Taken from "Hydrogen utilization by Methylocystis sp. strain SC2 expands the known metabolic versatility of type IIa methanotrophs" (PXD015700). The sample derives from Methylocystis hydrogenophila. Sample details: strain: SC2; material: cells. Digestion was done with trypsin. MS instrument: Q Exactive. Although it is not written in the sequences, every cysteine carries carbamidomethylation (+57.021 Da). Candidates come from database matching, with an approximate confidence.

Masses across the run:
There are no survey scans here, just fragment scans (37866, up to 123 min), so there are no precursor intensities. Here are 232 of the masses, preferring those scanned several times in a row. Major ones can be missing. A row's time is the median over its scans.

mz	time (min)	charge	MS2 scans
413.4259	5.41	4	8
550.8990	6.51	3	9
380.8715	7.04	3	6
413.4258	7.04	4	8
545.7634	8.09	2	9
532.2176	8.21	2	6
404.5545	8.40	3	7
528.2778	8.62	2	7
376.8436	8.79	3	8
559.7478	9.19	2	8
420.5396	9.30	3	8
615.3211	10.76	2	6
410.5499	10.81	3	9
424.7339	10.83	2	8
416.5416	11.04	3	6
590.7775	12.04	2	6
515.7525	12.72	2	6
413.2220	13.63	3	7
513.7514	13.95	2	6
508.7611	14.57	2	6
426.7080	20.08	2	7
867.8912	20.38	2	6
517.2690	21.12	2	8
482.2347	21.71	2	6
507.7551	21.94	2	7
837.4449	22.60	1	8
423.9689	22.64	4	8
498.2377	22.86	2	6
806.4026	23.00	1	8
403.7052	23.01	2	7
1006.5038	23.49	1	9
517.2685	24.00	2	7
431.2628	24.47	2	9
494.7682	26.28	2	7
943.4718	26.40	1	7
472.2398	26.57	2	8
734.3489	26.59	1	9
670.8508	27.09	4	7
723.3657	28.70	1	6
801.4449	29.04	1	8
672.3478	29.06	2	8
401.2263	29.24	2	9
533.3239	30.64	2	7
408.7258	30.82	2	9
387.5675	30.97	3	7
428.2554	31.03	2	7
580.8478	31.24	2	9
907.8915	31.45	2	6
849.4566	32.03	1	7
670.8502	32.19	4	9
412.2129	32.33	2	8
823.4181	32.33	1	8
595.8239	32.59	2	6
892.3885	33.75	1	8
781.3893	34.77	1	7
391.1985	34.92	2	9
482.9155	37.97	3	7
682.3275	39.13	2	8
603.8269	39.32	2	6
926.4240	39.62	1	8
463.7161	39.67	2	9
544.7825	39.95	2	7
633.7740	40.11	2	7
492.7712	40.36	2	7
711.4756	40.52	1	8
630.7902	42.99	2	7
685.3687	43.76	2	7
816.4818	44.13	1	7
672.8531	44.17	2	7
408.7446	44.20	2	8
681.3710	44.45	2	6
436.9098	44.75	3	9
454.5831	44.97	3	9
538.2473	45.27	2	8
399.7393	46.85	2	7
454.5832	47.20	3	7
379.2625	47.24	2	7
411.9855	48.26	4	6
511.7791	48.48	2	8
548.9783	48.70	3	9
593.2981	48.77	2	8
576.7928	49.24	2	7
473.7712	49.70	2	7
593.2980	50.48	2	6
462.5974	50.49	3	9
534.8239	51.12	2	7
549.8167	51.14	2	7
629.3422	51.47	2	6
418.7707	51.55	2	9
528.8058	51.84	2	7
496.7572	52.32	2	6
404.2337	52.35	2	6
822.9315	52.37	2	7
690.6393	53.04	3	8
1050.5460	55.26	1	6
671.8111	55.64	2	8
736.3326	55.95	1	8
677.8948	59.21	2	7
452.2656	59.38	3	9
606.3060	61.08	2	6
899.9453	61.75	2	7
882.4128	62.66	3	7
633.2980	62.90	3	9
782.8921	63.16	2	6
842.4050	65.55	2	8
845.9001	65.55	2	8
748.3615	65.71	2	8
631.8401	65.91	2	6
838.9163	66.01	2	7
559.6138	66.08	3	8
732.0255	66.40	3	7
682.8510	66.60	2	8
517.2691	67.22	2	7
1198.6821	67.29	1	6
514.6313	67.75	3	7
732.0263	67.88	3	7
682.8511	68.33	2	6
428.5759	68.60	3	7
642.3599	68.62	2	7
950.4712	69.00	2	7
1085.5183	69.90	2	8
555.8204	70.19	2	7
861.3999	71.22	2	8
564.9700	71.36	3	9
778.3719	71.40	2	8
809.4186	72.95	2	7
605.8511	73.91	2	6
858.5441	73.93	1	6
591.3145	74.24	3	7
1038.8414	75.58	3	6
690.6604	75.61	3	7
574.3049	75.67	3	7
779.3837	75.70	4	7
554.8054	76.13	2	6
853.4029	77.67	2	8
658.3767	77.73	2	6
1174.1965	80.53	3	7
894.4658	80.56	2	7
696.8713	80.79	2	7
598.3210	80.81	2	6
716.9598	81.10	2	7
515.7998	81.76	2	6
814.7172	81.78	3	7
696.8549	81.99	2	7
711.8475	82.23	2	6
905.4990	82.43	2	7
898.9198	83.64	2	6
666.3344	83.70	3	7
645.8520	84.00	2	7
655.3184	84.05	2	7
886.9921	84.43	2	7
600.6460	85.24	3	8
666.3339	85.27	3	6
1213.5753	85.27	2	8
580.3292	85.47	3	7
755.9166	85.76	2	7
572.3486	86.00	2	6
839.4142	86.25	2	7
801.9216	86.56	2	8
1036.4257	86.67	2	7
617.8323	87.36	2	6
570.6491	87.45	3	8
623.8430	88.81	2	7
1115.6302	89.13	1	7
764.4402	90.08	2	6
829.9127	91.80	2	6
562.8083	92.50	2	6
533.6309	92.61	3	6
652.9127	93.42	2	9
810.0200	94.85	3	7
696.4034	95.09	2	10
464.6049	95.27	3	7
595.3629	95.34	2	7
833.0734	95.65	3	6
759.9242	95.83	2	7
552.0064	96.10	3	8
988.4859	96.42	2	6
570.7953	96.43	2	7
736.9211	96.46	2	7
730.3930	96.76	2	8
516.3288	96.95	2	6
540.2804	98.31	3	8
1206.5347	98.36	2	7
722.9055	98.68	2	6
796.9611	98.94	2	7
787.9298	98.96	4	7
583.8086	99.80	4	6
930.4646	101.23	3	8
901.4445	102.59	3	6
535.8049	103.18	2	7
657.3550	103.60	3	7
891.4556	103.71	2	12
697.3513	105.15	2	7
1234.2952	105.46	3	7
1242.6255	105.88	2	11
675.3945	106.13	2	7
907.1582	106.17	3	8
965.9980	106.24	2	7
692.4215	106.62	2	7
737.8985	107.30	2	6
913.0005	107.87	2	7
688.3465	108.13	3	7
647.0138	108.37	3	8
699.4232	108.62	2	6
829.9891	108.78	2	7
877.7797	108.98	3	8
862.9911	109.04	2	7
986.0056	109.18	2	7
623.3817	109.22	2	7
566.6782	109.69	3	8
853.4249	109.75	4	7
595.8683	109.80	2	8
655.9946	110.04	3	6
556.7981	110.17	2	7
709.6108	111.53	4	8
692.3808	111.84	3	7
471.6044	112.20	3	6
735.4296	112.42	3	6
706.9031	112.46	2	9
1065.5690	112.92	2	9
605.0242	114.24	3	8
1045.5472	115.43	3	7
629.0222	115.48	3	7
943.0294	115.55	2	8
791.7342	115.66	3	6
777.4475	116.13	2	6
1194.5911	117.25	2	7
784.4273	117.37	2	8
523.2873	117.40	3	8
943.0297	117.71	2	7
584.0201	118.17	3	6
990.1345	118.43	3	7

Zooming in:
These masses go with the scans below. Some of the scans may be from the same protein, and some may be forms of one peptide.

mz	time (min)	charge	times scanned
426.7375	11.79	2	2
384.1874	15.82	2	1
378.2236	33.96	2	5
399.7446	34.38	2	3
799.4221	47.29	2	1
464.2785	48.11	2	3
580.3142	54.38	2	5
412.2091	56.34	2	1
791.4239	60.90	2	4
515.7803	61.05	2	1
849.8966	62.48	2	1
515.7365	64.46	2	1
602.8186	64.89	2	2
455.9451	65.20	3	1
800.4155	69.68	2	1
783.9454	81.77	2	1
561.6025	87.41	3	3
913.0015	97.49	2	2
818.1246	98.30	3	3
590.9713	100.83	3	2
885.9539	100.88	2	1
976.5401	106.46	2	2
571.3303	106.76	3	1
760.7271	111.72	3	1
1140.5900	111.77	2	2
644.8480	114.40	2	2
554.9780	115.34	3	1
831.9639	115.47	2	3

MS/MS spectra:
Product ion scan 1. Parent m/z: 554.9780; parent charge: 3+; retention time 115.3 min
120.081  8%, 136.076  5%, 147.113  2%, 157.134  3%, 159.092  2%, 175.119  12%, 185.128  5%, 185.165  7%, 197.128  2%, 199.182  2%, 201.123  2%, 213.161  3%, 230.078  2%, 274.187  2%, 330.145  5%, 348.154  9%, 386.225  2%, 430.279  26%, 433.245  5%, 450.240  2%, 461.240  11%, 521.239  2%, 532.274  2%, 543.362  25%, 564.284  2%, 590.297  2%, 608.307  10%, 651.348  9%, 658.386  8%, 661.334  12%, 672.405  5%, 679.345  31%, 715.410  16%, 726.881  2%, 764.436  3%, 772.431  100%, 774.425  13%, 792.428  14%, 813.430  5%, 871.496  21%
Ranked matches:
1) PSYLFALVGGDLGVVR (99%)
Identified fragments: 120.081 (Imm-F), 136.076 (Imm-Y), 157.134 (int. AL-CO), 175.119 (y1), 185.128 (int. AL), 185.165 (int. LV-CO), 213.161 (int. LV), 230.078 (int. GGD), 274.187 (y2), 330.145 (b3-H2O), 348.154 (b3), 430.279 (y4), 433.245 (a4), 461.240 (b4), 543.362 (y5), 590.297 (b5-H2O), 608.307 (b5), 651.348 (a6), 658.386 (y6), 661.334 (b6-H2O), 679.345 (b6), 715.410 (y7), 764.436 (a7), 772.431 (y8), 774.425 (b7-H2O), 792.428 (b7), 871.496 (y9)

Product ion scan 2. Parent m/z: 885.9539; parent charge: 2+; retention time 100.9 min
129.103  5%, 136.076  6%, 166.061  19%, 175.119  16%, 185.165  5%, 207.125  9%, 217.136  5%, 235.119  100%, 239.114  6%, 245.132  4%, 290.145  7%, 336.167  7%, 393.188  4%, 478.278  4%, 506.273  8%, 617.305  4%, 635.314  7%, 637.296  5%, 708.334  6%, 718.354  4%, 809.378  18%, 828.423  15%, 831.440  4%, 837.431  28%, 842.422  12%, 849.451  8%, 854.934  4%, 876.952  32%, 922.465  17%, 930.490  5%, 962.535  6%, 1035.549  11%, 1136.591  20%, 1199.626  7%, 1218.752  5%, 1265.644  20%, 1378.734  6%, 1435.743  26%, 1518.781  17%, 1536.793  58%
Ranked matches:
1) PHTGLETLITAAFEDR (99%)
Identified fragments: 175.119 (y1), 207.125 (a2), 235.119 (b2), 239.114 (int. HT), 290.145 (y2), 336.167 (b3), 393.188 (b4), 478.278 (a5), 506.273 (b5), 617.305 (b6-H2O), 635.314 (b6), 637.296 (y5), 708.334 (y6), 718.354 (b7-H2O), 809.378 (y7), 828.423 (y15-H2O 2+), 831.440 (b8-H2O), 837.431 (y15 2+), 849.451 (b8), 876.952 (precursor-H2O 2+), 922.465 (y8), 962.535 (b9), 1035.549 (y9), 1136.591 (y10), 1265.644 (y11), 1378.734 (y12), 1435.743 (y13), 1518.781 (y14-H2O), 1536.793 (y14)

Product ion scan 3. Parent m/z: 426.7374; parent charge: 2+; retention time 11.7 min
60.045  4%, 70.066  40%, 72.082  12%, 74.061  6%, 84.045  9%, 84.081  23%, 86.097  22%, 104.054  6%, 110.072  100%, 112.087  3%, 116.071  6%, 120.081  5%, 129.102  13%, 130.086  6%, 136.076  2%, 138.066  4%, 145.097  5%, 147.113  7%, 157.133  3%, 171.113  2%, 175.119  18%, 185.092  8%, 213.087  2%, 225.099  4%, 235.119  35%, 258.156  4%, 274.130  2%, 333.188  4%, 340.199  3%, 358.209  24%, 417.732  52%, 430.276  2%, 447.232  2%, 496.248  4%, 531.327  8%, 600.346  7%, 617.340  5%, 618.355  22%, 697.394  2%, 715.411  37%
Ranked matches:
1) HPSTAAIR (99%)
Identified fragments: 60.045 (Imm-S), 70.066 (Imm-P), 74.061 (Imm-T), 86.097 (Imm-L/I), 110.072 (Imm-H), 112.087 (Imm-R-NH3), 175.119 (y1), 185.092 (int. PS), 235.119 (b2), 358.209 (y7 2+), 417.732 (precursor-H2O 2+), 430.276 (y4), 531.327 (y5), 600.346 (y6-H2O), 618.355 (y6), 697.394 (y7-H2O), 715.411 (y7)

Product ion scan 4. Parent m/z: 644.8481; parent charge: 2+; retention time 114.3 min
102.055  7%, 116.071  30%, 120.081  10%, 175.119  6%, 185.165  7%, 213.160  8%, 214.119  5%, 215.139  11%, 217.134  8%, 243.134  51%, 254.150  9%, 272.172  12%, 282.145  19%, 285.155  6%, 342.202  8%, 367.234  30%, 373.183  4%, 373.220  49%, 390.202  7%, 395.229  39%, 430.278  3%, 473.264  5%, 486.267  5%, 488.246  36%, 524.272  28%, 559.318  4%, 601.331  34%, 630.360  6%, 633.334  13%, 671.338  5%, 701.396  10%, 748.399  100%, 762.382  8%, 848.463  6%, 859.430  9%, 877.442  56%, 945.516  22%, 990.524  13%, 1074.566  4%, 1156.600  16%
Ranked matches:
1) QAVLEFLDTRP (99%)
Identified fragments: 102.055 (Imm-E), 116.071 (y1), 120.081 (Imm-F), 185.165 (int. VL-CO), 213.160 (int. VL), 215.139 (int. LE-CO), 243.134 (int. LE), 272.172 (y2), 282.145 (b3-NH3), 342.202 (int. VLE), 373.183 (int. DTR), 373.220 (y3), 390.202 (int. LEF), 395.229 (b4-NH3), 486.267 (int. LDTR), 488.246 (y4), 524.272 (b5-NH3), 601.331 (y5), 671.338 (b6-NH3), 748.399 (y6), 859.430 (y7-H2O), 877.442 (y7), 990.524 (y8), 1156.600 (b10-NH3)

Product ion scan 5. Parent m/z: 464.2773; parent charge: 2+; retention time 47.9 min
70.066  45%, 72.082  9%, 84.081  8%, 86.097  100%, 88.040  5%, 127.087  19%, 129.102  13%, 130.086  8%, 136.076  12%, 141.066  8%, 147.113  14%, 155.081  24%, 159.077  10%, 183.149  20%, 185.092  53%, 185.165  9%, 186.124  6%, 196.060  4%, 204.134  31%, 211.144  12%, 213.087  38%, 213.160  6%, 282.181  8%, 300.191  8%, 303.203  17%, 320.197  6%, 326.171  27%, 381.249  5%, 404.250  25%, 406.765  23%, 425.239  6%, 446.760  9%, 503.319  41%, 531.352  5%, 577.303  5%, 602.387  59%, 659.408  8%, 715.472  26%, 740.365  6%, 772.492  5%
Ranked matches:
1) DPIVVTVGK (99%)
Identified fragments: 70.066 (Imm-P), 72.082 (Imm-V), 84.081 (Imm-K-NH3), 86.097 (Imm-L/I), 88.040 (a1), 129.102 (y1-H2O), 130.086 (y1-NH3), 147.113 (y1), 183.149 (int. PI-CO), 185.092 (a2), 185.165 (int. IV-CO), 186.124 (y2-H2O), 204.134 (y2), 211.144 (int. PI), 213.087 (b2), 213.160 (int. IV), 282.181 (int. VVT-H2O), 300.191 (int. VVT), 303.203 (y3), 326.171 (b3), 404.250 (y4), 406.765 (y8 2+), 425.239 (b4), 503.319 (y5), 602.387 (y6), 715.472 (y7)

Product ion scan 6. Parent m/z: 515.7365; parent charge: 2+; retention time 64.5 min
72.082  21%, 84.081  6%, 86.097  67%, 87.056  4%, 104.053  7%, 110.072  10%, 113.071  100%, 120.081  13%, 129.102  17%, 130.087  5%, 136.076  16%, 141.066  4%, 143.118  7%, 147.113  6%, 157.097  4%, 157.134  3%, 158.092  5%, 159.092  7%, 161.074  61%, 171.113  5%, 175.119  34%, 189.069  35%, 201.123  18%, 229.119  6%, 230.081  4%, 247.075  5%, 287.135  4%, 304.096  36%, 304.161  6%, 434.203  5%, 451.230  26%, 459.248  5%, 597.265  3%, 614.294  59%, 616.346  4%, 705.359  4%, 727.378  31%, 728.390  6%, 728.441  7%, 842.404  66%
Ranked matches:
1) GMDLYFER (75%)
2) GMDIYFER (20%)
The sequence fits with Ile and with Leu.
Identified fragments, taking the likeliest candidate: 86.097 (Imm-L/I), 104.053 (Imm-M), 120.081 (Imm-F), 136.076 (Imm-Y), 158.092 (y1-NH3), 161.074 (a2), 175.119 (y1), 189.069 (b2), 201.123 (int. DL-CO), 229.119 (int. DL), 247.075 (int. MD), 287.135 (y2-NH3), 304.096 (b3), 304.161 (y2), 434.203 (y3-NH3), 451.230 (y3), 597.265 (y4-NH3), 614.294 (y4), 727.378 (y5), 842.404 (y6)

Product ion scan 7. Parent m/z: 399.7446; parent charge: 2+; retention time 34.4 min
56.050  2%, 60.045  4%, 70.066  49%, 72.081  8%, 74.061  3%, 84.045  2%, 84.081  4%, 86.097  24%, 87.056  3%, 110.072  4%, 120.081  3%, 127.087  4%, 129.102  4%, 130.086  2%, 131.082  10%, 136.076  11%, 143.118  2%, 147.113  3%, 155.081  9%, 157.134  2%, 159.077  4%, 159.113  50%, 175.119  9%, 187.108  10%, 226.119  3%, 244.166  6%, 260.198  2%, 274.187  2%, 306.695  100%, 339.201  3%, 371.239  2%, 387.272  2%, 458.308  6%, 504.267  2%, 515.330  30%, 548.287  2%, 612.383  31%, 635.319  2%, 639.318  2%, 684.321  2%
Ranked matches:
1) SVPGAIVR (99%)
Identified fragments: 60.045 (a1), 70.066 (Imm-P), 72.081 (Imm-V), 86.097 (Imm-L/I), 127.087 (int. PG-CO), 155.081 (int. PG), 159.113 (a2), 175.119 (y1), 187.108 (b2), 226.119 (int. PGA), 274.187 (y2), 306.695 (y6 2+), 339.201 (int. PGAI), 387.272 (y3), 458.308 (y4), 515.330 (y5), 612.383 (y6)

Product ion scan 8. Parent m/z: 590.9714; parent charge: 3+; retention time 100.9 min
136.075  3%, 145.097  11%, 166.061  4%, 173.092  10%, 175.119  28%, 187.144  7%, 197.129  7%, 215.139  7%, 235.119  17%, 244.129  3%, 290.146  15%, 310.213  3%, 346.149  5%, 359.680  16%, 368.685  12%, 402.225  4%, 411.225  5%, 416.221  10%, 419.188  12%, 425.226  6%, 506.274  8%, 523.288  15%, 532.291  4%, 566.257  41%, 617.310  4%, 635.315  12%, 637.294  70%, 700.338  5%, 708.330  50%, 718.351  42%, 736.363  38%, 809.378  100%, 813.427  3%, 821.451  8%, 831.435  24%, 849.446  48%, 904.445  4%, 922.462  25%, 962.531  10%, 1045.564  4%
The same neutral mass as scan 2, in a different charge state and at about the same time. Shared peaks include scan 2's b8, b9, y1, y2, y5, y6, y7 and y8.
Ranked matches:
1) PHTGLETLITAAFEDR (98%)
Identified fragments: 145.097 (int. TA-CO), 173.092 (int. TA), 175.119 (y1), 187.144 (int. TL-CO), 197.129 (int. TL-H2O), 215.139 (int. TL), 235.119 (b2), 244.129 (int. TAA), 290.146 (y2), 359.680 (b7-H2O 2+), 368.685 (b7 2+), 416.221 (b8-H2O 2+), 419.188 (y3), 425.226 (b8 2+), 506.274 (b5), 523.288 (b10-H2O 2+), 532.291 (b10 2+), 566.257 (y4), 617.310 (b6-H2O), 635.315 (b6), 637.294 (y5), 708.330 (y6), 718.351 (b7-H2O), 736.363 (b7), 809.378 (y7), 821.451 (a8), 831.435 (b8-H2O), 849.446 (b8), 904.445 (y8-H2O), 922.462 (y8), 962.531 (b9), 1045.564 (b10-H2O)

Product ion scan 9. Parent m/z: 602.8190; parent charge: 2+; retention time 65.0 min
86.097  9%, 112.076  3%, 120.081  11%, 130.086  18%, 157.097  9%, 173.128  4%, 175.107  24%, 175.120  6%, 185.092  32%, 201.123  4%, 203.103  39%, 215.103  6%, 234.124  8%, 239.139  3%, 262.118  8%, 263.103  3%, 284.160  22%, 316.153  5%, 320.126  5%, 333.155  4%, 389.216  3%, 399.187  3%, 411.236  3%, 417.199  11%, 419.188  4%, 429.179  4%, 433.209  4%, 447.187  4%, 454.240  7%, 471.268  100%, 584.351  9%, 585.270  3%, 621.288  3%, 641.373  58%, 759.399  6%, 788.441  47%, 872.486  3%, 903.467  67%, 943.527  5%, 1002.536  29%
Ranked matches:
1) NFALGEALGQGK (90%)
Identified fragments: 86.097 (Imm-L/I), 120.081 (Imm-F), 130.086 (y1-NH3), 234.124 (a2), 262.118 (b2), 333.155 (b3), 389.216 (y4), 759.399 (y8), 872.486 (y9), 943.527 (y10)

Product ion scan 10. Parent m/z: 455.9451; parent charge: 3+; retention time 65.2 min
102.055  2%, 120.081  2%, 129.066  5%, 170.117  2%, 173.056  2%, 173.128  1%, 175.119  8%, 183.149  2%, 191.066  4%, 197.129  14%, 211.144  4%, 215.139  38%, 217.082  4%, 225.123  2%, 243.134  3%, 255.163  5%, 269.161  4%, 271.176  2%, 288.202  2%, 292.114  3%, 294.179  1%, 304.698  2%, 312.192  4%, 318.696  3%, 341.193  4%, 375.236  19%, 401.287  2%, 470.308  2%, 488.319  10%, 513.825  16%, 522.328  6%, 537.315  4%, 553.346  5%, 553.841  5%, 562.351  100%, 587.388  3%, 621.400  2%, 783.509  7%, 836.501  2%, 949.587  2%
Ranked matches:
1) EIPSRPVVSLLR (99%)
Identified fragments: 102.055 (a1), 175.119 (y1), 183.149 (int. IP-CO), 197.129 (int. PV), 211.144 (int. IP), 215.139 (a2), 225.123 (b2-H2O), 243.134 (b2), 271.176 (y2-NH3), 288.202 (y2), 312.192 (a3), 341.193 (int. PSR), 375.236 (y10 3+), 401.287 (y3), 470.308 (y8 2+), 488.319 (y4), 513.825 (y9 2+), 537.315 (int. PSRPV), 553.346 (y10-H2O 2+), 553.841 (y10-NH3 2+), 562.351 (y10 2+), 587.388 (y5), 783.509 (y7)

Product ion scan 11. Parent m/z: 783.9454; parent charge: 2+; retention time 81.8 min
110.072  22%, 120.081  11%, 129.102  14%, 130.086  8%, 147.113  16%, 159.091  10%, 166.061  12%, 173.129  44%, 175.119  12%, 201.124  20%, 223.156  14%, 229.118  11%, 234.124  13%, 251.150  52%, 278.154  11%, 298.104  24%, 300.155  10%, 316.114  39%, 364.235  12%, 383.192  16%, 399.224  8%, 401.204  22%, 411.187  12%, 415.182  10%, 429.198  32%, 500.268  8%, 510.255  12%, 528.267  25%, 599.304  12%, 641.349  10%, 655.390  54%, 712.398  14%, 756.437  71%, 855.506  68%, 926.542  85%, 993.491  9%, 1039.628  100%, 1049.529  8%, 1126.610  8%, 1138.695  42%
Ranked matches:
1) EADIVLAVTPAQAIR (99%)
Identified fragments: 173.129 (int. VT-CO), 175.119 (y1), 201.124 (int. VT), 229.118 (int. DI), 298.104 (b3-H2O), 300.155 (int. ADI), 316.114 (b3), 399.224 (int. ADIV), 401.204 (a4), 411.187 (b4-H2O), 429.198 (b4), 500.268 (a5), 510.255 (b5-H2O), 528.267 (b5), 641.349 (b6), 655.390 (y6), 756.437 (y7), 855.506 (y8), 926.542 (y9), 1039.628 (y10), 1138.695 (y11)

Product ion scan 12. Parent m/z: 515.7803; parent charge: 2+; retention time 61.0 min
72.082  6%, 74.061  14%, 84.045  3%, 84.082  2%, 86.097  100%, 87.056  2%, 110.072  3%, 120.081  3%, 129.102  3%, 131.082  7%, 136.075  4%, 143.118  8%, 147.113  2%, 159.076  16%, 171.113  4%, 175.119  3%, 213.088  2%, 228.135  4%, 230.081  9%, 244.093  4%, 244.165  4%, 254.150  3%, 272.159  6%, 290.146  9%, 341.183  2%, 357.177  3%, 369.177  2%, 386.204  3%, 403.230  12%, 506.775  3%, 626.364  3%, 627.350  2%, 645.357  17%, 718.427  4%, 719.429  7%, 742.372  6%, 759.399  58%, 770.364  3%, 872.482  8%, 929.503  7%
Ranked matches:
1) TGINELLRD (99%)
Identified fragments: 74.061 (a1), 84.045 (Imm-E-H2O), 86.097 (Imm-L/I), 87.056 (Imm-N), 131.082 (a2), 143.118 (int. GI-CO), 159.076 (b2), 171.113 (int. GI), 228.135 (int. IN), 244.093 (int. NE), 244.165 (a3), 254.150 (b3-H2O), 272.159 (b3), 290.146 (y2), 357.177 (int. INE), 369.177 (b4-NH3), 386.204 (b4), 403.230 (y3), 506.775 (precursor-H2O 2+), 627.350 (y5-H2O), 645.357 (y5), 742.372 (y6-NH3), 759.399 (y6), 872.482 (y7), 929.503 (y8)

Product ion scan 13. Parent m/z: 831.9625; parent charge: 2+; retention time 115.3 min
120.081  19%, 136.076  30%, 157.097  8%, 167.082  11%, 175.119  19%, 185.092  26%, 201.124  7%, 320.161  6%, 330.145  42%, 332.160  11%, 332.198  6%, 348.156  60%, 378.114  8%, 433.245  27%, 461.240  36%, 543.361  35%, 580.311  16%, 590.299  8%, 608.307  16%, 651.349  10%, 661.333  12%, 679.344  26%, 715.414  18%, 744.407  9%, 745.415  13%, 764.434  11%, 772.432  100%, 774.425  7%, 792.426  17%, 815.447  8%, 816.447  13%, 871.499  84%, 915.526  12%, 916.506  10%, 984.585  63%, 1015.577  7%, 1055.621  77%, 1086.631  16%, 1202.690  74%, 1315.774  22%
The same neutral mass as scan 1, in a different charge state and at about the same time. Recurring here: scan 1's b5, b6, b7, y1, y5, y7, y8 and y9.
Ranked matches:
1) PSYLFALVGGDLGVVR (99%)
Identified fragments: 120.081 (Imm-F), 136.076 (Imm-Y), 157.097 (a2), 167.082 (b2-H2O), 175.119 (y1), 185.092 (b2), 320.161 (a3), 330.145 (b3-H2O), 332.198 (int. LFA), 348.156 (b3), 433.245 (a4), 461.240 (b4), 543.361 (y5), 580.311 (a5), 590.299 (b5-H2O), 608.307 (b5), 651.349 (a6), 661.333 (b6-H2O), 679.344 (b6), 715.414 (y7), 764.434 (a7), 772.432 (y8), 774.425 (b7-H2O), 792.426 (b7), 871.499 (y9), 984.585 (y10), 1055.621 (y11), 1202.690 (y12), 1315.774 (y13)

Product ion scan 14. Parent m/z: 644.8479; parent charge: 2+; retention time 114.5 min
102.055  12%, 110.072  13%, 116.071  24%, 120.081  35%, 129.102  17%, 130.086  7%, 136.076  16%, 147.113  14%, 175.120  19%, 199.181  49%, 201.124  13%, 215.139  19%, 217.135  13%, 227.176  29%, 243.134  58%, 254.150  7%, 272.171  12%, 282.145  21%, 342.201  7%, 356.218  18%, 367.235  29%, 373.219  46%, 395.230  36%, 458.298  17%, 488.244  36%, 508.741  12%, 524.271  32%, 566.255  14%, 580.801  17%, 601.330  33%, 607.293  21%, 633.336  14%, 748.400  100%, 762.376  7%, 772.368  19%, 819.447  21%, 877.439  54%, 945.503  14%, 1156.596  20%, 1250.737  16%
The same precursor as scan 4 and at about the same time. Shared peaks include that scan's y1, y2, y3, y4, y5, y6 and y7.
Ranked matches:
1) QAVLEFLDTRP (99%)
Identified fragments: 102.055 (Imm-E), 116.071 (y1), 120.081 (Imm-F), 215.139 (int. LE-CO), 243.134 (int. LE), 272.171 (y2), 282.145 (b3-NH3), 342.201 (int. VLE), 373.219 (y3), 395.230 (b4-NH3), 488.244 (y4), 524.271 (b5-NH3), 601.330 (y5), 748.400 (y6), 877.439 (y7), 1156.596 (b10-NH3)

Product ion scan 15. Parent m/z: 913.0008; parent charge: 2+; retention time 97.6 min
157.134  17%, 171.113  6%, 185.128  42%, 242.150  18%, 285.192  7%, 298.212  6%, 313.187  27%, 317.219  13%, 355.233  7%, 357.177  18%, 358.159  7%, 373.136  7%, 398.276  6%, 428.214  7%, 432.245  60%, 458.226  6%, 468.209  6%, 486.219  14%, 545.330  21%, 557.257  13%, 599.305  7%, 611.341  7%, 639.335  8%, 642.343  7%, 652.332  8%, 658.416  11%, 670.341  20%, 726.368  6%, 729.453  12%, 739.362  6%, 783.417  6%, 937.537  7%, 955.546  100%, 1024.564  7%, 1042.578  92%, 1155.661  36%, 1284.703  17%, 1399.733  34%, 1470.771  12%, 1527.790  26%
Ranked matches:
1) IALGADELSPEALIDGIK (99%)
Identified fragments: 157.134 (a2), 171.113 (int. LG), 185.128 (b2), 242.150 (int. ALG), 298.212 (b3), 313.187 (int. ALGA), 317.219 (y3), 355.233 (b4), 357.177 (int. LGAD), 358.159 (int. DEL), 373.136 (int. GADE), 432.245 (y4), 545.330 (y5), 639.335 (int. PEALID), 642.343 (a7), 652.332 (b7-H2O), 658.416 (y6), 670.341 (b7), 729.453 (y7), 783.417 (b8), 937.537 (y9-H2O), 955.546 (y9), 1024.564 (y10-H2O), 1042.578 (y10), 1155.661 (y11), 1284.703 (y12), 1399.733 (y13), 1470.771 (y14), 1527.790 (y15)

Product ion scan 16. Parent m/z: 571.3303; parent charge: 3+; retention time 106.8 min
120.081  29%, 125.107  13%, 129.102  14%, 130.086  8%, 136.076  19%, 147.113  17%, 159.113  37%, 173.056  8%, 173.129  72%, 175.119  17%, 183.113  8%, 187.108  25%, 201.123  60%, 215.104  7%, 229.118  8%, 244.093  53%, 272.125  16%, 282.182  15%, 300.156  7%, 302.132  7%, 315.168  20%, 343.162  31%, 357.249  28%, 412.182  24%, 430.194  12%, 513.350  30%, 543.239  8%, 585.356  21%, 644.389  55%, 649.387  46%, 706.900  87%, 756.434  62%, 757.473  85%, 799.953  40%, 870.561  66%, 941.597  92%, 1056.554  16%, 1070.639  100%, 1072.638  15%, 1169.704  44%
Ranked matches:
1) LSVDGAIDALLMRPLK (99%)
Identified fragments: 129.102 (y1-H2O), 130.086 (y1-NH3), 147.113 (y1), 159.113 (int. SV-CO), 173.056 (int. DG), 173.129 (a2), 183.113 (b2-H2O), 187.108 (int. SV), 201.123 (b2), 215.104 (int. VD), 229.118 (int. ID), 244.093 (int. DGA), 272.125 (int. VDG), 282.182 (b3-H2O), 300.156 (int. AID), 343.162 (int. VDGA), 357.249 (y3), 513.350 (y4), 585.356 (y10 2+), 644.389 (y5), 649.387 (y12 2+), 706.900 (y13 2+), 756.434 (y14 2+), 757.473 (y6), 799.953 (y15 2+), 870.561 (y7), 941.597 (y8), 1169.704 (y10)

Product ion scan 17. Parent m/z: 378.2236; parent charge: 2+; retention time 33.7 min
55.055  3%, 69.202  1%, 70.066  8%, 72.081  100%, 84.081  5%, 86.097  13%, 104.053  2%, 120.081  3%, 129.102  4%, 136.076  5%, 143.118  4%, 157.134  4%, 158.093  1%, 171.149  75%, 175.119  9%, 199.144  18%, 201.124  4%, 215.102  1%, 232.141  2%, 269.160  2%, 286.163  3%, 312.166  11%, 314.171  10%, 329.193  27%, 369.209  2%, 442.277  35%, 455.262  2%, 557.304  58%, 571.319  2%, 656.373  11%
Ranked matches:
1) VVDIPGR (95%)
Identified fragments: 70.066 (Imm-P), 72.081 (Imm-V), 86.097 (Imm-L/I), 158.093 (y1-NH3), 171.149 (a2), 175.119 (y1), 199.144 (b2), 215.102 (int. VD), 232.141 (y2), 312.166 (y3-NH3), 314.171 (b3), 329.193 (y3), 442.277 (y4), 557.304 (y5), 656.373 (y6)

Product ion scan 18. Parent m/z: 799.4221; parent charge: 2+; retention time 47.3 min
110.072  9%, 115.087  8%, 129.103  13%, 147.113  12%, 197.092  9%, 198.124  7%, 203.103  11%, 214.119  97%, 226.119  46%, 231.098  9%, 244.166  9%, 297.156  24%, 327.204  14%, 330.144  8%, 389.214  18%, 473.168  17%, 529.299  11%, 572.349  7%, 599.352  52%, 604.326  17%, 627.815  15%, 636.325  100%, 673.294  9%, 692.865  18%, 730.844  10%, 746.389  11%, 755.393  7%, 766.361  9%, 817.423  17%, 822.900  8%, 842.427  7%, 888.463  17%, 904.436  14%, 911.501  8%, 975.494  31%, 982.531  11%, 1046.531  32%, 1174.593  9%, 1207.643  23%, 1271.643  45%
Ranked matches:
1) VNLPQASAAM[Oxidation]PINQK (99%)
Identified fragments: 129.103 (y1-H2O), 147.113 (y1), 197.092 (b2-NH3), 198.124 (int. PQ-CO), 214.119 (b2), 226.119 (int. PQ), 297.156 (int. PQA), 327.204 (b3), 389.214 (y3), 599.352 (y5), 604.326 (y12-CH4SO 2+), 627.815 (y12-NH3 2+), 636.325 (y12 2+), 692.865 (y13 2+), 746.389 (y6), 817.423 (y7), 888.463 (y8), 911.501 (y9-CH4SO), 975.494 (y9), 982.531 (y10-CH4SO), 1046.531 (y10), 1174.593 (y11), 1207.643 (y12-CH4SO), 1271.643 (y12)

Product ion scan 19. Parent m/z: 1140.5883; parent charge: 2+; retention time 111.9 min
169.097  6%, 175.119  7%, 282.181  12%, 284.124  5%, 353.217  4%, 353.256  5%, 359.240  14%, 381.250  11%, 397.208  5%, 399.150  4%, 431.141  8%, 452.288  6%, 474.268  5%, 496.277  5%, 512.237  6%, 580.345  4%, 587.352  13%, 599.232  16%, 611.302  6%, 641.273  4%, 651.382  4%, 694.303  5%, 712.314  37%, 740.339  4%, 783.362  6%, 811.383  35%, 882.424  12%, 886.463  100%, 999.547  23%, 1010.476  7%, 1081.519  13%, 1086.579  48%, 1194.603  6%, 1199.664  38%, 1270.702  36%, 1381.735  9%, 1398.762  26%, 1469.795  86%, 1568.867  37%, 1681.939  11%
Ranked matches:
1) AEDDPALVAQALSLPSDIDLAR (99%)
Identified fragments: 169.097 (int. PA), 175.119 (y1), 282.181 (int. PAL), 284.124 (int. DPA), 359.240 (y3), 381.250 (int. PALV), 397.208 (int. DPAL), 399.150 (int. DDPA), 431.141 (b4), 452.288 (int. PALVA), 474.268 (y4), 580.345 (int. PALVAQ), 587.352 (y5), 599.232 (b6), 694.303 (b7-H2O), 712.314 (b7), 811.383 (b8), 882.424 (b9), 886.463 (y8), 999.547 (y9), 1010.476 (b10), 1081.519 (b11), 1086.579 (y10), 1194.603 (b12), 1199.664 (y11), 1270.702 (y12), 1381.735 (y13-NH3), 1398.762 (y13), 1469.795 (y14), 1568.867 (y15), 1681.939 (y16)

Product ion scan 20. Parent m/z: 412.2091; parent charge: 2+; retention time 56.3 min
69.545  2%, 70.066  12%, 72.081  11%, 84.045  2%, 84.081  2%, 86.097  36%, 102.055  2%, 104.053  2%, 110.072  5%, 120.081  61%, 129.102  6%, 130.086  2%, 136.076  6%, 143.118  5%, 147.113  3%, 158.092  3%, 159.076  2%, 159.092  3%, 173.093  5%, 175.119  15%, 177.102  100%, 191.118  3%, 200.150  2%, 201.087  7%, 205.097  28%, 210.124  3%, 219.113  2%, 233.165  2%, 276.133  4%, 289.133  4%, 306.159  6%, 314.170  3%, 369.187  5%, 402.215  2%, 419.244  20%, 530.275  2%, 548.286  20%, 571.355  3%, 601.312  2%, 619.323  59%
Ranked matches:
1) GFAELMR (99%)
Identified fragments: 84.045 (Imm-E-H2O), 86.097 (Imm-L/I), 102.055 (Imm-E), 104.053 (Imm-M), 120.081 (Imm-F), 158.092 (y1-NH3), 173.093 (int. AE-CO), 175.119 (y1), 177.102 (a2), 191.118 (int. FA-CO), 201.087 (int. AE), 205.097 (b2), 219.113 (int. FA), 276.133 (b3), 289.133 (y2-NH3), 306.159 (y2), 314.170 (int. AEL), 402.215 (y3-NH3), 419.244 (y3), 530.275 (y4-H2O), 548.286 (y4), 601.312 (y5-H2O), 619.323 (y5)

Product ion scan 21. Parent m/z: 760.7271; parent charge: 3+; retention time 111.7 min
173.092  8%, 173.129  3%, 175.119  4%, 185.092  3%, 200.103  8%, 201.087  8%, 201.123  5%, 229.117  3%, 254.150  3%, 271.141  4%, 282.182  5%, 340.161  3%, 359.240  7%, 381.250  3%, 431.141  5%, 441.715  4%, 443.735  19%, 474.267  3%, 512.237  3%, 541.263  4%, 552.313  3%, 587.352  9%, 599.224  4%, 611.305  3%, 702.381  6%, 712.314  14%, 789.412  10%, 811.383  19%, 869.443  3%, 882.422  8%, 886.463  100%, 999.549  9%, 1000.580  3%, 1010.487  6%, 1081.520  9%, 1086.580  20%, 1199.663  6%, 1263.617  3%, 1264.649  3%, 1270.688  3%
Same neutral mass as scan 19, in a different charge state and at about the same time. Recurring here: scan 19's y3, y4, y5, y8, y9, y10, y11 and y12.
Ranked matches:
1) AEDDPALVAQALSLPSDIDLAR (99%)
Identified fragments: 173.092 (a2), 173.129 (int. LS-CO), 175.119 (y1), 185.092 (int. PS), 200.103 (int. AQ), 201.087 (b2), 201.123 (int. LS), 229.117 (int. DI), 271.141 (int. AQA), 282.182 (int. PAL), 359.240 (y3), 381.250 (int. PALV), 431.141 (b4), 443.735 (y8 2+), 474.267 (y4), 587.352 (y5), 599.224 (b6), 702.381 (y6), 712.314 (b7), 789.412 (y7), 811.383 (b8), 869.443 (y8-NH3), 882.422 (b9), 886.463 (y8), 999.549 (y9), 1010.487 (b10), 1081.520 (b11), 1086.580 (y10), 1199.663 (y11), 1263.617 (b13-H2O), 1270.688 (y12)

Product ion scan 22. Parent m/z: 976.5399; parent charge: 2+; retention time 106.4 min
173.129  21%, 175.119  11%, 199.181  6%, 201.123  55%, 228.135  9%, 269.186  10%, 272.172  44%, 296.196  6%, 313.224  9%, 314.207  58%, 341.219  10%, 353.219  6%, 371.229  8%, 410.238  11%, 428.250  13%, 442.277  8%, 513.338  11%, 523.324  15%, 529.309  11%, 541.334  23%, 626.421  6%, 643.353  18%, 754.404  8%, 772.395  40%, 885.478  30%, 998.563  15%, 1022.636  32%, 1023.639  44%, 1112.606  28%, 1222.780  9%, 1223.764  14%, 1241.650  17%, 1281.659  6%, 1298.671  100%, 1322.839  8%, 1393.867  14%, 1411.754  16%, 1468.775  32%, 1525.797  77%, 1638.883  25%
Ranked matches:
1) SLILGGIGENLIENSGLPR (99%)
Identified fragments: 173.129 (a2), 175.119 (y1), 201.123 (b2), 228.135 (int. NL), 272.172 (y2), 296.196 (b3-H2O), 314.207 (b3), 341.219 (int. NLI), 442.277 (y4), 513.338 (a6), 523.324 (b6-H2O), 529.309 (y5), 541.334 (b6), 643.353 (y6), 754.404 (y15-H2O 2+), 772.395 (y7), 885.478 (y8), 998.563 (y9), 1112.606 (y10), 1241.650 (y11), 1298.671 (y12), 1411.754 (y13), 1468.775 (y14), 1525.797 (y15), 1638.883 (y16)

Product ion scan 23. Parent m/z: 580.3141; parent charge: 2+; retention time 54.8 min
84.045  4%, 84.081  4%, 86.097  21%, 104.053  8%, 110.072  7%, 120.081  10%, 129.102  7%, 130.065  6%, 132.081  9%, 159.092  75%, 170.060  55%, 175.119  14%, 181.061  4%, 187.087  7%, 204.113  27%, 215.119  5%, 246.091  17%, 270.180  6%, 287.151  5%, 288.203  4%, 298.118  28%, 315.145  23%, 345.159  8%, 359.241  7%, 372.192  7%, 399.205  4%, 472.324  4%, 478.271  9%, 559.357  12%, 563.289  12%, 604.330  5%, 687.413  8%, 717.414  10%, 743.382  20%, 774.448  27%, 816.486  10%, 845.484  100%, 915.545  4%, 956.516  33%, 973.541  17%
Ranked matches:
1) WQASQSLALR (99%)
Identified fragments: 84.045 (Imm-Q-NH3), 86.097 (Imm-L/I), 159.092 (Imm-W), 175.119 (y1), 287.151 (a2), 288.203 (y2), 298.118 (b2-NH3), 315.145 (b2), 359.241 (y3), 472.324 (y4), 478.271 (y9-H2O 2+), 559.357 (y5), 687.413 (y6), 774.448 (y7), 845.484 (y8), 956.516 (y9-NH3), 973.541 (y9)

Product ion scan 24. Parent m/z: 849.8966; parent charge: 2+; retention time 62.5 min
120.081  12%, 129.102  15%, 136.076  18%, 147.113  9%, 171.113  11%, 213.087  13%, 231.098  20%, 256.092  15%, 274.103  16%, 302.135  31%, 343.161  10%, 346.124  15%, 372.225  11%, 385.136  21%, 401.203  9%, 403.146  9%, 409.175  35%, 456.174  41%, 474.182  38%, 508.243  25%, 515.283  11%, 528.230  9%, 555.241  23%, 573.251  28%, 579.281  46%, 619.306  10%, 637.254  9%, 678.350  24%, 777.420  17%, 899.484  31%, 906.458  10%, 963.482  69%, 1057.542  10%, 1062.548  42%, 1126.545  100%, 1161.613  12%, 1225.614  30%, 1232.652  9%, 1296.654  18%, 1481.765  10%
Ranked matches:
1) GDTEAVYGEVVAVM[Oxidation]DK (99%)
Identified fragments: 129.102 (y1-H2O), 136.076 (Imm-Y), 147.113 (y1), 171.113 (int. AV), 213.087 (int. TE-H2O), 231.098 (int. TE), 256.092 (b3-H2O), 274.103 (b3), 302.135 (int. TEA), 346.124 (int. DTE), 385.136 (b4-H2O), 401.203 (int. TEAV), 403.146 (b4), 409.175 (y3), 456.174 (b5-H2O), 474.182 (b5), 508.243 (y4), 515.283 (y5-CH4SO), 555.241 (b6-H2O), 573.251 (b6), 579.281 (y5), 678.350 (y6), 777.420 (y7), 899.484 (y9-CH4SO), 906.458 (y8), 963.482 (y9), 1062.548 (y10-CH4SO), 1126.545 (y10), 1161.613 (y11-CH4SO), 1225.614 (y11), 1232.652 (y12-CH4SO), 1296.654 (y12)

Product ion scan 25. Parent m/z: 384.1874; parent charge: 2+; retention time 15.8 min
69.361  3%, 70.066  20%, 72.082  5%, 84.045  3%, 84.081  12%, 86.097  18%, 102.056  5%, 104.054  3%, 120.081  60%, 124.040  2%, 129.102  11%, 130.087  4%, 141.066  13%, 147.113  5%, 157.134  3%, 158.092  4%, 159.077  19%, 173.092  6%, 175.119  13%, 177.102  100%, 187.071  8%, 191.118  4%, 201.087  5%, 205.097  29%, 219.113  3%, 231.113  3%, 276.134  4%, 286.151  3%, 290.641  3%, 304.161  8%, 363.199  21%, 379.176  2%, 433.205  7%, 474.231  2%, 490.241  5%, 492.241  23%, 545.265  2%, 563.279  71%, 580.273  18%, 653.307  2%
Ranked matches:
1) GFAESTR (90%)
Identified fragments: 84.045 (Imm-E-H2O), 102.056 (Imm-E), 120.081 (Imm-F), 158.092 (y1-NH3), 173.092 (int. AE-CO), 175.119 (y1), 177.102 (a2), 191.118 (int. FA-CO), 201.087 (int. AE), 205.097 (b2), 219.113 (int. FA), 276.134 (b3), 363.199 (y3), 474.231 (y4-H2O), 492.241 (y4), 545.265 (y5-H2O), 563.279 (y5)

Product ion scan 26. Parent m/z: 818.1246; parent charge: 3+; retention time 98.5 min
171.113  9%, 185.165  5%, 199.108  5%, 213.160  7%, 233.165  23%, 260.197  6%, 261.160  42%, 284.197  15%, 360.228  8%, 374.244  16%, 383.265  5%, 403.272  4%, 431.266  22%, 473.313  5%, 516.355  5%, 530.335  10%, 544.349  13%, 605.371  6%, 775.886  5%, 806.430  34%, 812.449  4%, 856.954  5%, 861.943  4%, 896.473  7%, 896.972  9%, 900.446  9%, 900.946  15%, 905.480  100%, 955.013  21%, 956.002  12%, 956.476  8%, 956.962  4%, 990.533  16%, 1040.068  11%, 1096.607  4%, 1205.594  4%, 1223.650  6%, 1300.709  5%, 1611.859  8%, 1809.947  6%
Ranked matches: not identified

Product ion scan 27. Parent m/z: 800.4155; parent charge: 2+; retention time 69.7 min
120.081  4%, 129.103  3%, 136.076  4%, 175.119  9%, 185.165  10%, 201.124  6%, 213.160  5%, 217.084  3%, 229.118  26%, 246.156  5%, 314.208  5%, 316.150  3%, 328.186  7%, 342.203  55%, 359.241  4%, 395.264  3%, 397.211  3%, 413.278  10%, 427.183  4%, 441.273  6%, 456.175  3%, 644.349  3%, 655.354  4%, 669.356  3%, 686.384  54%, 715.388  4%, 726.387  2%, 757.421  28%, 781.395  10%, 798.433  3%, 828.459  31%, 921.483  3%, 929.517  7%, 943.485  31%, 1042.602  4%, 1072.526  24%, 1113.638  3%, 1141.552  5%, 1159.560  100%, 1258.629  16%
Ranked matches:
1) LDLVSEDAAPTELAR (99%)
Identified fragments: 175.119 (y1), 185.165 (int. LV-CO), 201.124 (a2), 213.160 (int. LV), 229.118 (b2), 246.156 (y2), 314.208 (a3), 316.150 (int. VSE), 328.186 (int. DLV), 342.203 (b3), 359.241 (y3), 413.278 (a4), 441.273 (b4), 669.356 (y6-NH3), 686.384 (y6), 757.421 (y7), 828.459 (y8), 943.485 (y9), 1072.526 (y10), 1141.552 (y11-H2O), 1159.560 (y11), 1258.629 (y12)
Likely interfering peptide: DDGEAALTLAAQAAQR (2+), giving 644.349 (y6), 715.388 (y7), 929.517 (y9), 1042.602 (y10), 1113.638 (y11)

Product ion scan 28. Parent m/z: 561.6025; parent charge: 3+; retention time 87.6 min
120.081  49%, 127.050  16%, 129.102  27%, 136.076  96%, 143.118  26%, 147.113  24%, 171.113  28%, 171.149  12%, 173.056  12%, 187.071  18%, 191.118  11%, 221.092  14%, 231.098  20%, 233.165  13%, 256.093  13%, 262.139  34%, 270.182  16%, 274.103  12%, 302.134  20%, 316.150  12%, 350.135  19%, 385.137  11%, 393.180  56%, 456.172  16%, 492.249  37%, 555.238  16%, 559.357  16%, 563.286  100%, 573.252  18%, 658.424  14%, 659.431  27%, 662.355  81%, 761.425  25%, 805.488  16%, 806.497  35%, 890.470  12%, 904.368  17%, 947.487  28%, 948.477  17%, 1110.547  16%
Compared with scan 24, the neutral mass is about 15.99 Da lighter. Shared peaks include scan 24's b3, b6 and y1. Moved by the same mass: that scan's y3 to 393.180, y4 to 492.249, y5 to 563.286, y6 to 662.355, y7 to 761.425.
Ranked matches:
1) GDTEAVYGEVVAVMDK (99%)
Identified fragments: 129.102 (y1-H2O), 136.076 (Imm-Y), 143.118 (int. AV-CO), 147.113 (y1), 171.113 (int. AV), 173.056 (b2), 187.071 (int. GE), 221.092 (int. YG), 231.098 (int. TE), 256.093 (b3-H2O), 262.139 (y2), 270.182 (int. VVA), 274.103 (b3), 302.134 (int. TEA), 350.135 (int. YGE), 385.137 (b4-H2O), 393.180 (y3), 456.172 (b5-H2O), 492.249 (y4), 555.238 (b6-H2O), 563.286 (y5), 573.252 (b6), 662.355 (y6), 761.425 (y7), 890.470 (y8), 904.368 (b9-H2O), 947.487 (y9), 1110.547 (y10)

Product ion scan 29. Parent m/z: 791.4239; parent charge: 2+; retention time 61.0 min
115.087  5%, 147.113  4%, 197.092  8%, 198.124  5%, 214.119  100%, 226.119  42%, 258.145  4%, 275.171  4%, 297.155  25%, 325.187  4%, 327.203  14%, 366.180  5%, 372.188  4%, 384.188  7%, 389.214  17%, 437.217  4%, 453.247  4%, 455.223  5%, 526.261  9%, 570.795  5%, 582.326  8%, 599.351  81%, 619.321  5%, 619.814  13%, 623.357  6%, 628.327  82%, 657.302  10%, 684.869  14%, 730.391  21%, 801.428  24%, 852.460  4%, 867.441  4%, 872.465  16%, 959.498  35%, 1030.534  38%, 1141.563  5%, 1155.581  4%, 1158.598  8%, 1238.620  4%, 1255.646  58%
Against scan 18, this peptide measures about 16.00 Da lighter. Recurring here: scan 18's b2, b3, y1, y3 and y5. Moved by the same mass: scan 18's y6 to 730.391, y7 to 801.428, y8 to 872.465, y9 to 959.498, y10 to 1030.534.
Ranked matches:
1) VNLPQASAAMPINQK (99%)
Identified fragments: 147.113 (y1), 197.092 (b2-NH3), 198.124 (int. PQ-CO), 214.119 (b2), 226.119 (int. PQ), 258.145 (y2-NH3), 275.171 (y2), 297.155 (int. PQA), 325.187 (int. NLP), 327.203 (b3), 372.188 (y3-NH3), 384.188 (int. PQAS), 389.214 (y3), 453.247 (int. NLPQ), 455.223 (int. PQASA), 526.261 (int. PQASAA), 570.795 (y11-H2O 2+), 582.326 (y5-NH3), 599.351 (y5), 619.321 (y12-H2O 2+), 619.814 (y12-NH3 2+), 623.357 (b6), 628.327 (y12 2+), 684.869 (y13 2+), 730.391 (y6), 801.428 (y7), 852.460 (b9), 872.465 (y8), 959.498 (y9), 1030.534 (y10), 1141.563 (y11-NH3), 1158.598 (y11), 1238.620 (y12-NH3), 1255.646 (y12)

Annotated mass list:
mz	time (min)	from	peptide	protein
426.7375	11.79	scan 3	HPSTAAIR	pepN
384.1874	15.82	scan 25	GFAESTR	Alpha/beta hydrolase (A0ABX6EJB1)
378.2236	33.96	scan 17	VVDIPGR	Alpha/beta hydrolase (A0ABX6EJB1)
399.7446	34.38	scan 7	SVPGAIVR	dapD
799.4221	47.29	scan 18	VNLPQASAAM[Oxidation]PINQK	Biopolymer transporter ExbD (A0ABX6EIC1)
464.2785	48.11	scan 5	DPIVVTVGK	Biopolymer transporter ExbD (A0ABX6EIC1)
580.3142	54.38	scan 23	WQASQSLALR	pepN
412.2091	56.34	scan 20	GFAELMR	gpsA
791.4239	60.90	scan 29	VNLPQASAAMPINQK	Biopolymer transporter ExbD (A0ABX6EIC1)
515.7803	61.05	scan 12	TGINELLRD	dapD
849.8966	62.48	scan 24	GDTEAVYGEVVAVM[Oxidation]DK	Biopolymer transporter ExbD (A0ABX6EIC1)
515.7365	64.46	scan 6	GMDLYFER (I or L uncertain)	pepN
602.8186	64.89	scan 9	NFALGEALGQGK	gpsA
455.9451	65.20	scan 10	EIPSRPVVSLLR	pepN
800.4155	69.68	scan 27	LDLVSEDAAPTELAR	pepN
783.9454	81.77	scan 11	EADIVLAVTPAQAIR	gpsA
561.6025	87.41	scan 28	GDTEAVYGEVVAVMDK	Biopolymer transporter ExbD (A0ABX6EIC1)
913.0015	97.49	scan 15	IALGADELSPEALIDGIK	Biopolymer transporter ExbD (A0ABX6EIC1)
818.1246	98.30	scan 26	no label	-
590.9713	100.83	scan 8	PHTGLETLITAAFEDR	dapD
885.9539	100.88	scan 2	PHTGLETLITAAFEDR	dapD
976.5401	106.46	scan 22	SLILGGIGENLIENSGLPR	Alpha/beta hydrolase (A0ABX6EJB1)
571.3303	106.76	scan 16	LSVDGAIDALLMRPLK	gpsA
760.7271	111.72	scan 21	AEDDPALVAQALSLPSDIDLAR	pepN
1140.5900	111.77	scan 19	AEDDPALVAQALSLPSDIDLAR	pepN
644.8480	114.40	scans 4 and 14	QAVLEFLDTRP	Alpha/beta hydrolase (A0ABX6EJB1)
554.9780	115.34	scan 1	PSYLFALVGGDLGVVR	pepN
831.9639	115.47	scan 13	PSYLFALVGGDLGVVR	pepN

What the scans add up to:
- Scans 1, 3, 6, 10, 13, 19, 21, 23 and 27: 7 peptides of Aminopeptidase N (pepN, A0ABX6EIG8, Methylocystis rosea). These scans cover residues 3-10, 190-205, 410-417, 504-518, 534-545, 576-585 and 612-633 of its 878 residues.
- Scans 2, 7, 8 and 12: 3 peptides of 2,3,4,5-tetrahydropyridine-2,6-dicarboxylate N-succinyltransferase (dapD, A0A9W6GT98, Methylocystis echinoides). These scans cover residues 2-17, 113-120 and 277-285 of its 285 residues.
- Scans 4, 14, 17, 22 and 25: 4 peptides of Alpha/beta hydrolase (F7D13_12550, A0ABX6EJB1, Methylocystis rosea). These scans cover residues 123-141, 165-171, 226-232 and 245-255 of its 255 residues.
- Scans 5, 15, 18, 24, 28 and 29: 4 peptides of Biopolymer transporter ExbD (F7D13_11020, A0ABX6EIC1, Methylocystis rosea). These scans cover residues 51-74, 78-95 and 110-125 of its 175 residues.
- Scans 9, 11, 16 and 20: 4 peptides of Glycerol-3-phosphate dehydrogenase [NAD(P)+] (gpsA, A0A3G8M3C1, Methylocystis rosea). These scans cover residues 72-86, 217-223, 255-266 and 311-326 of its 329 residues.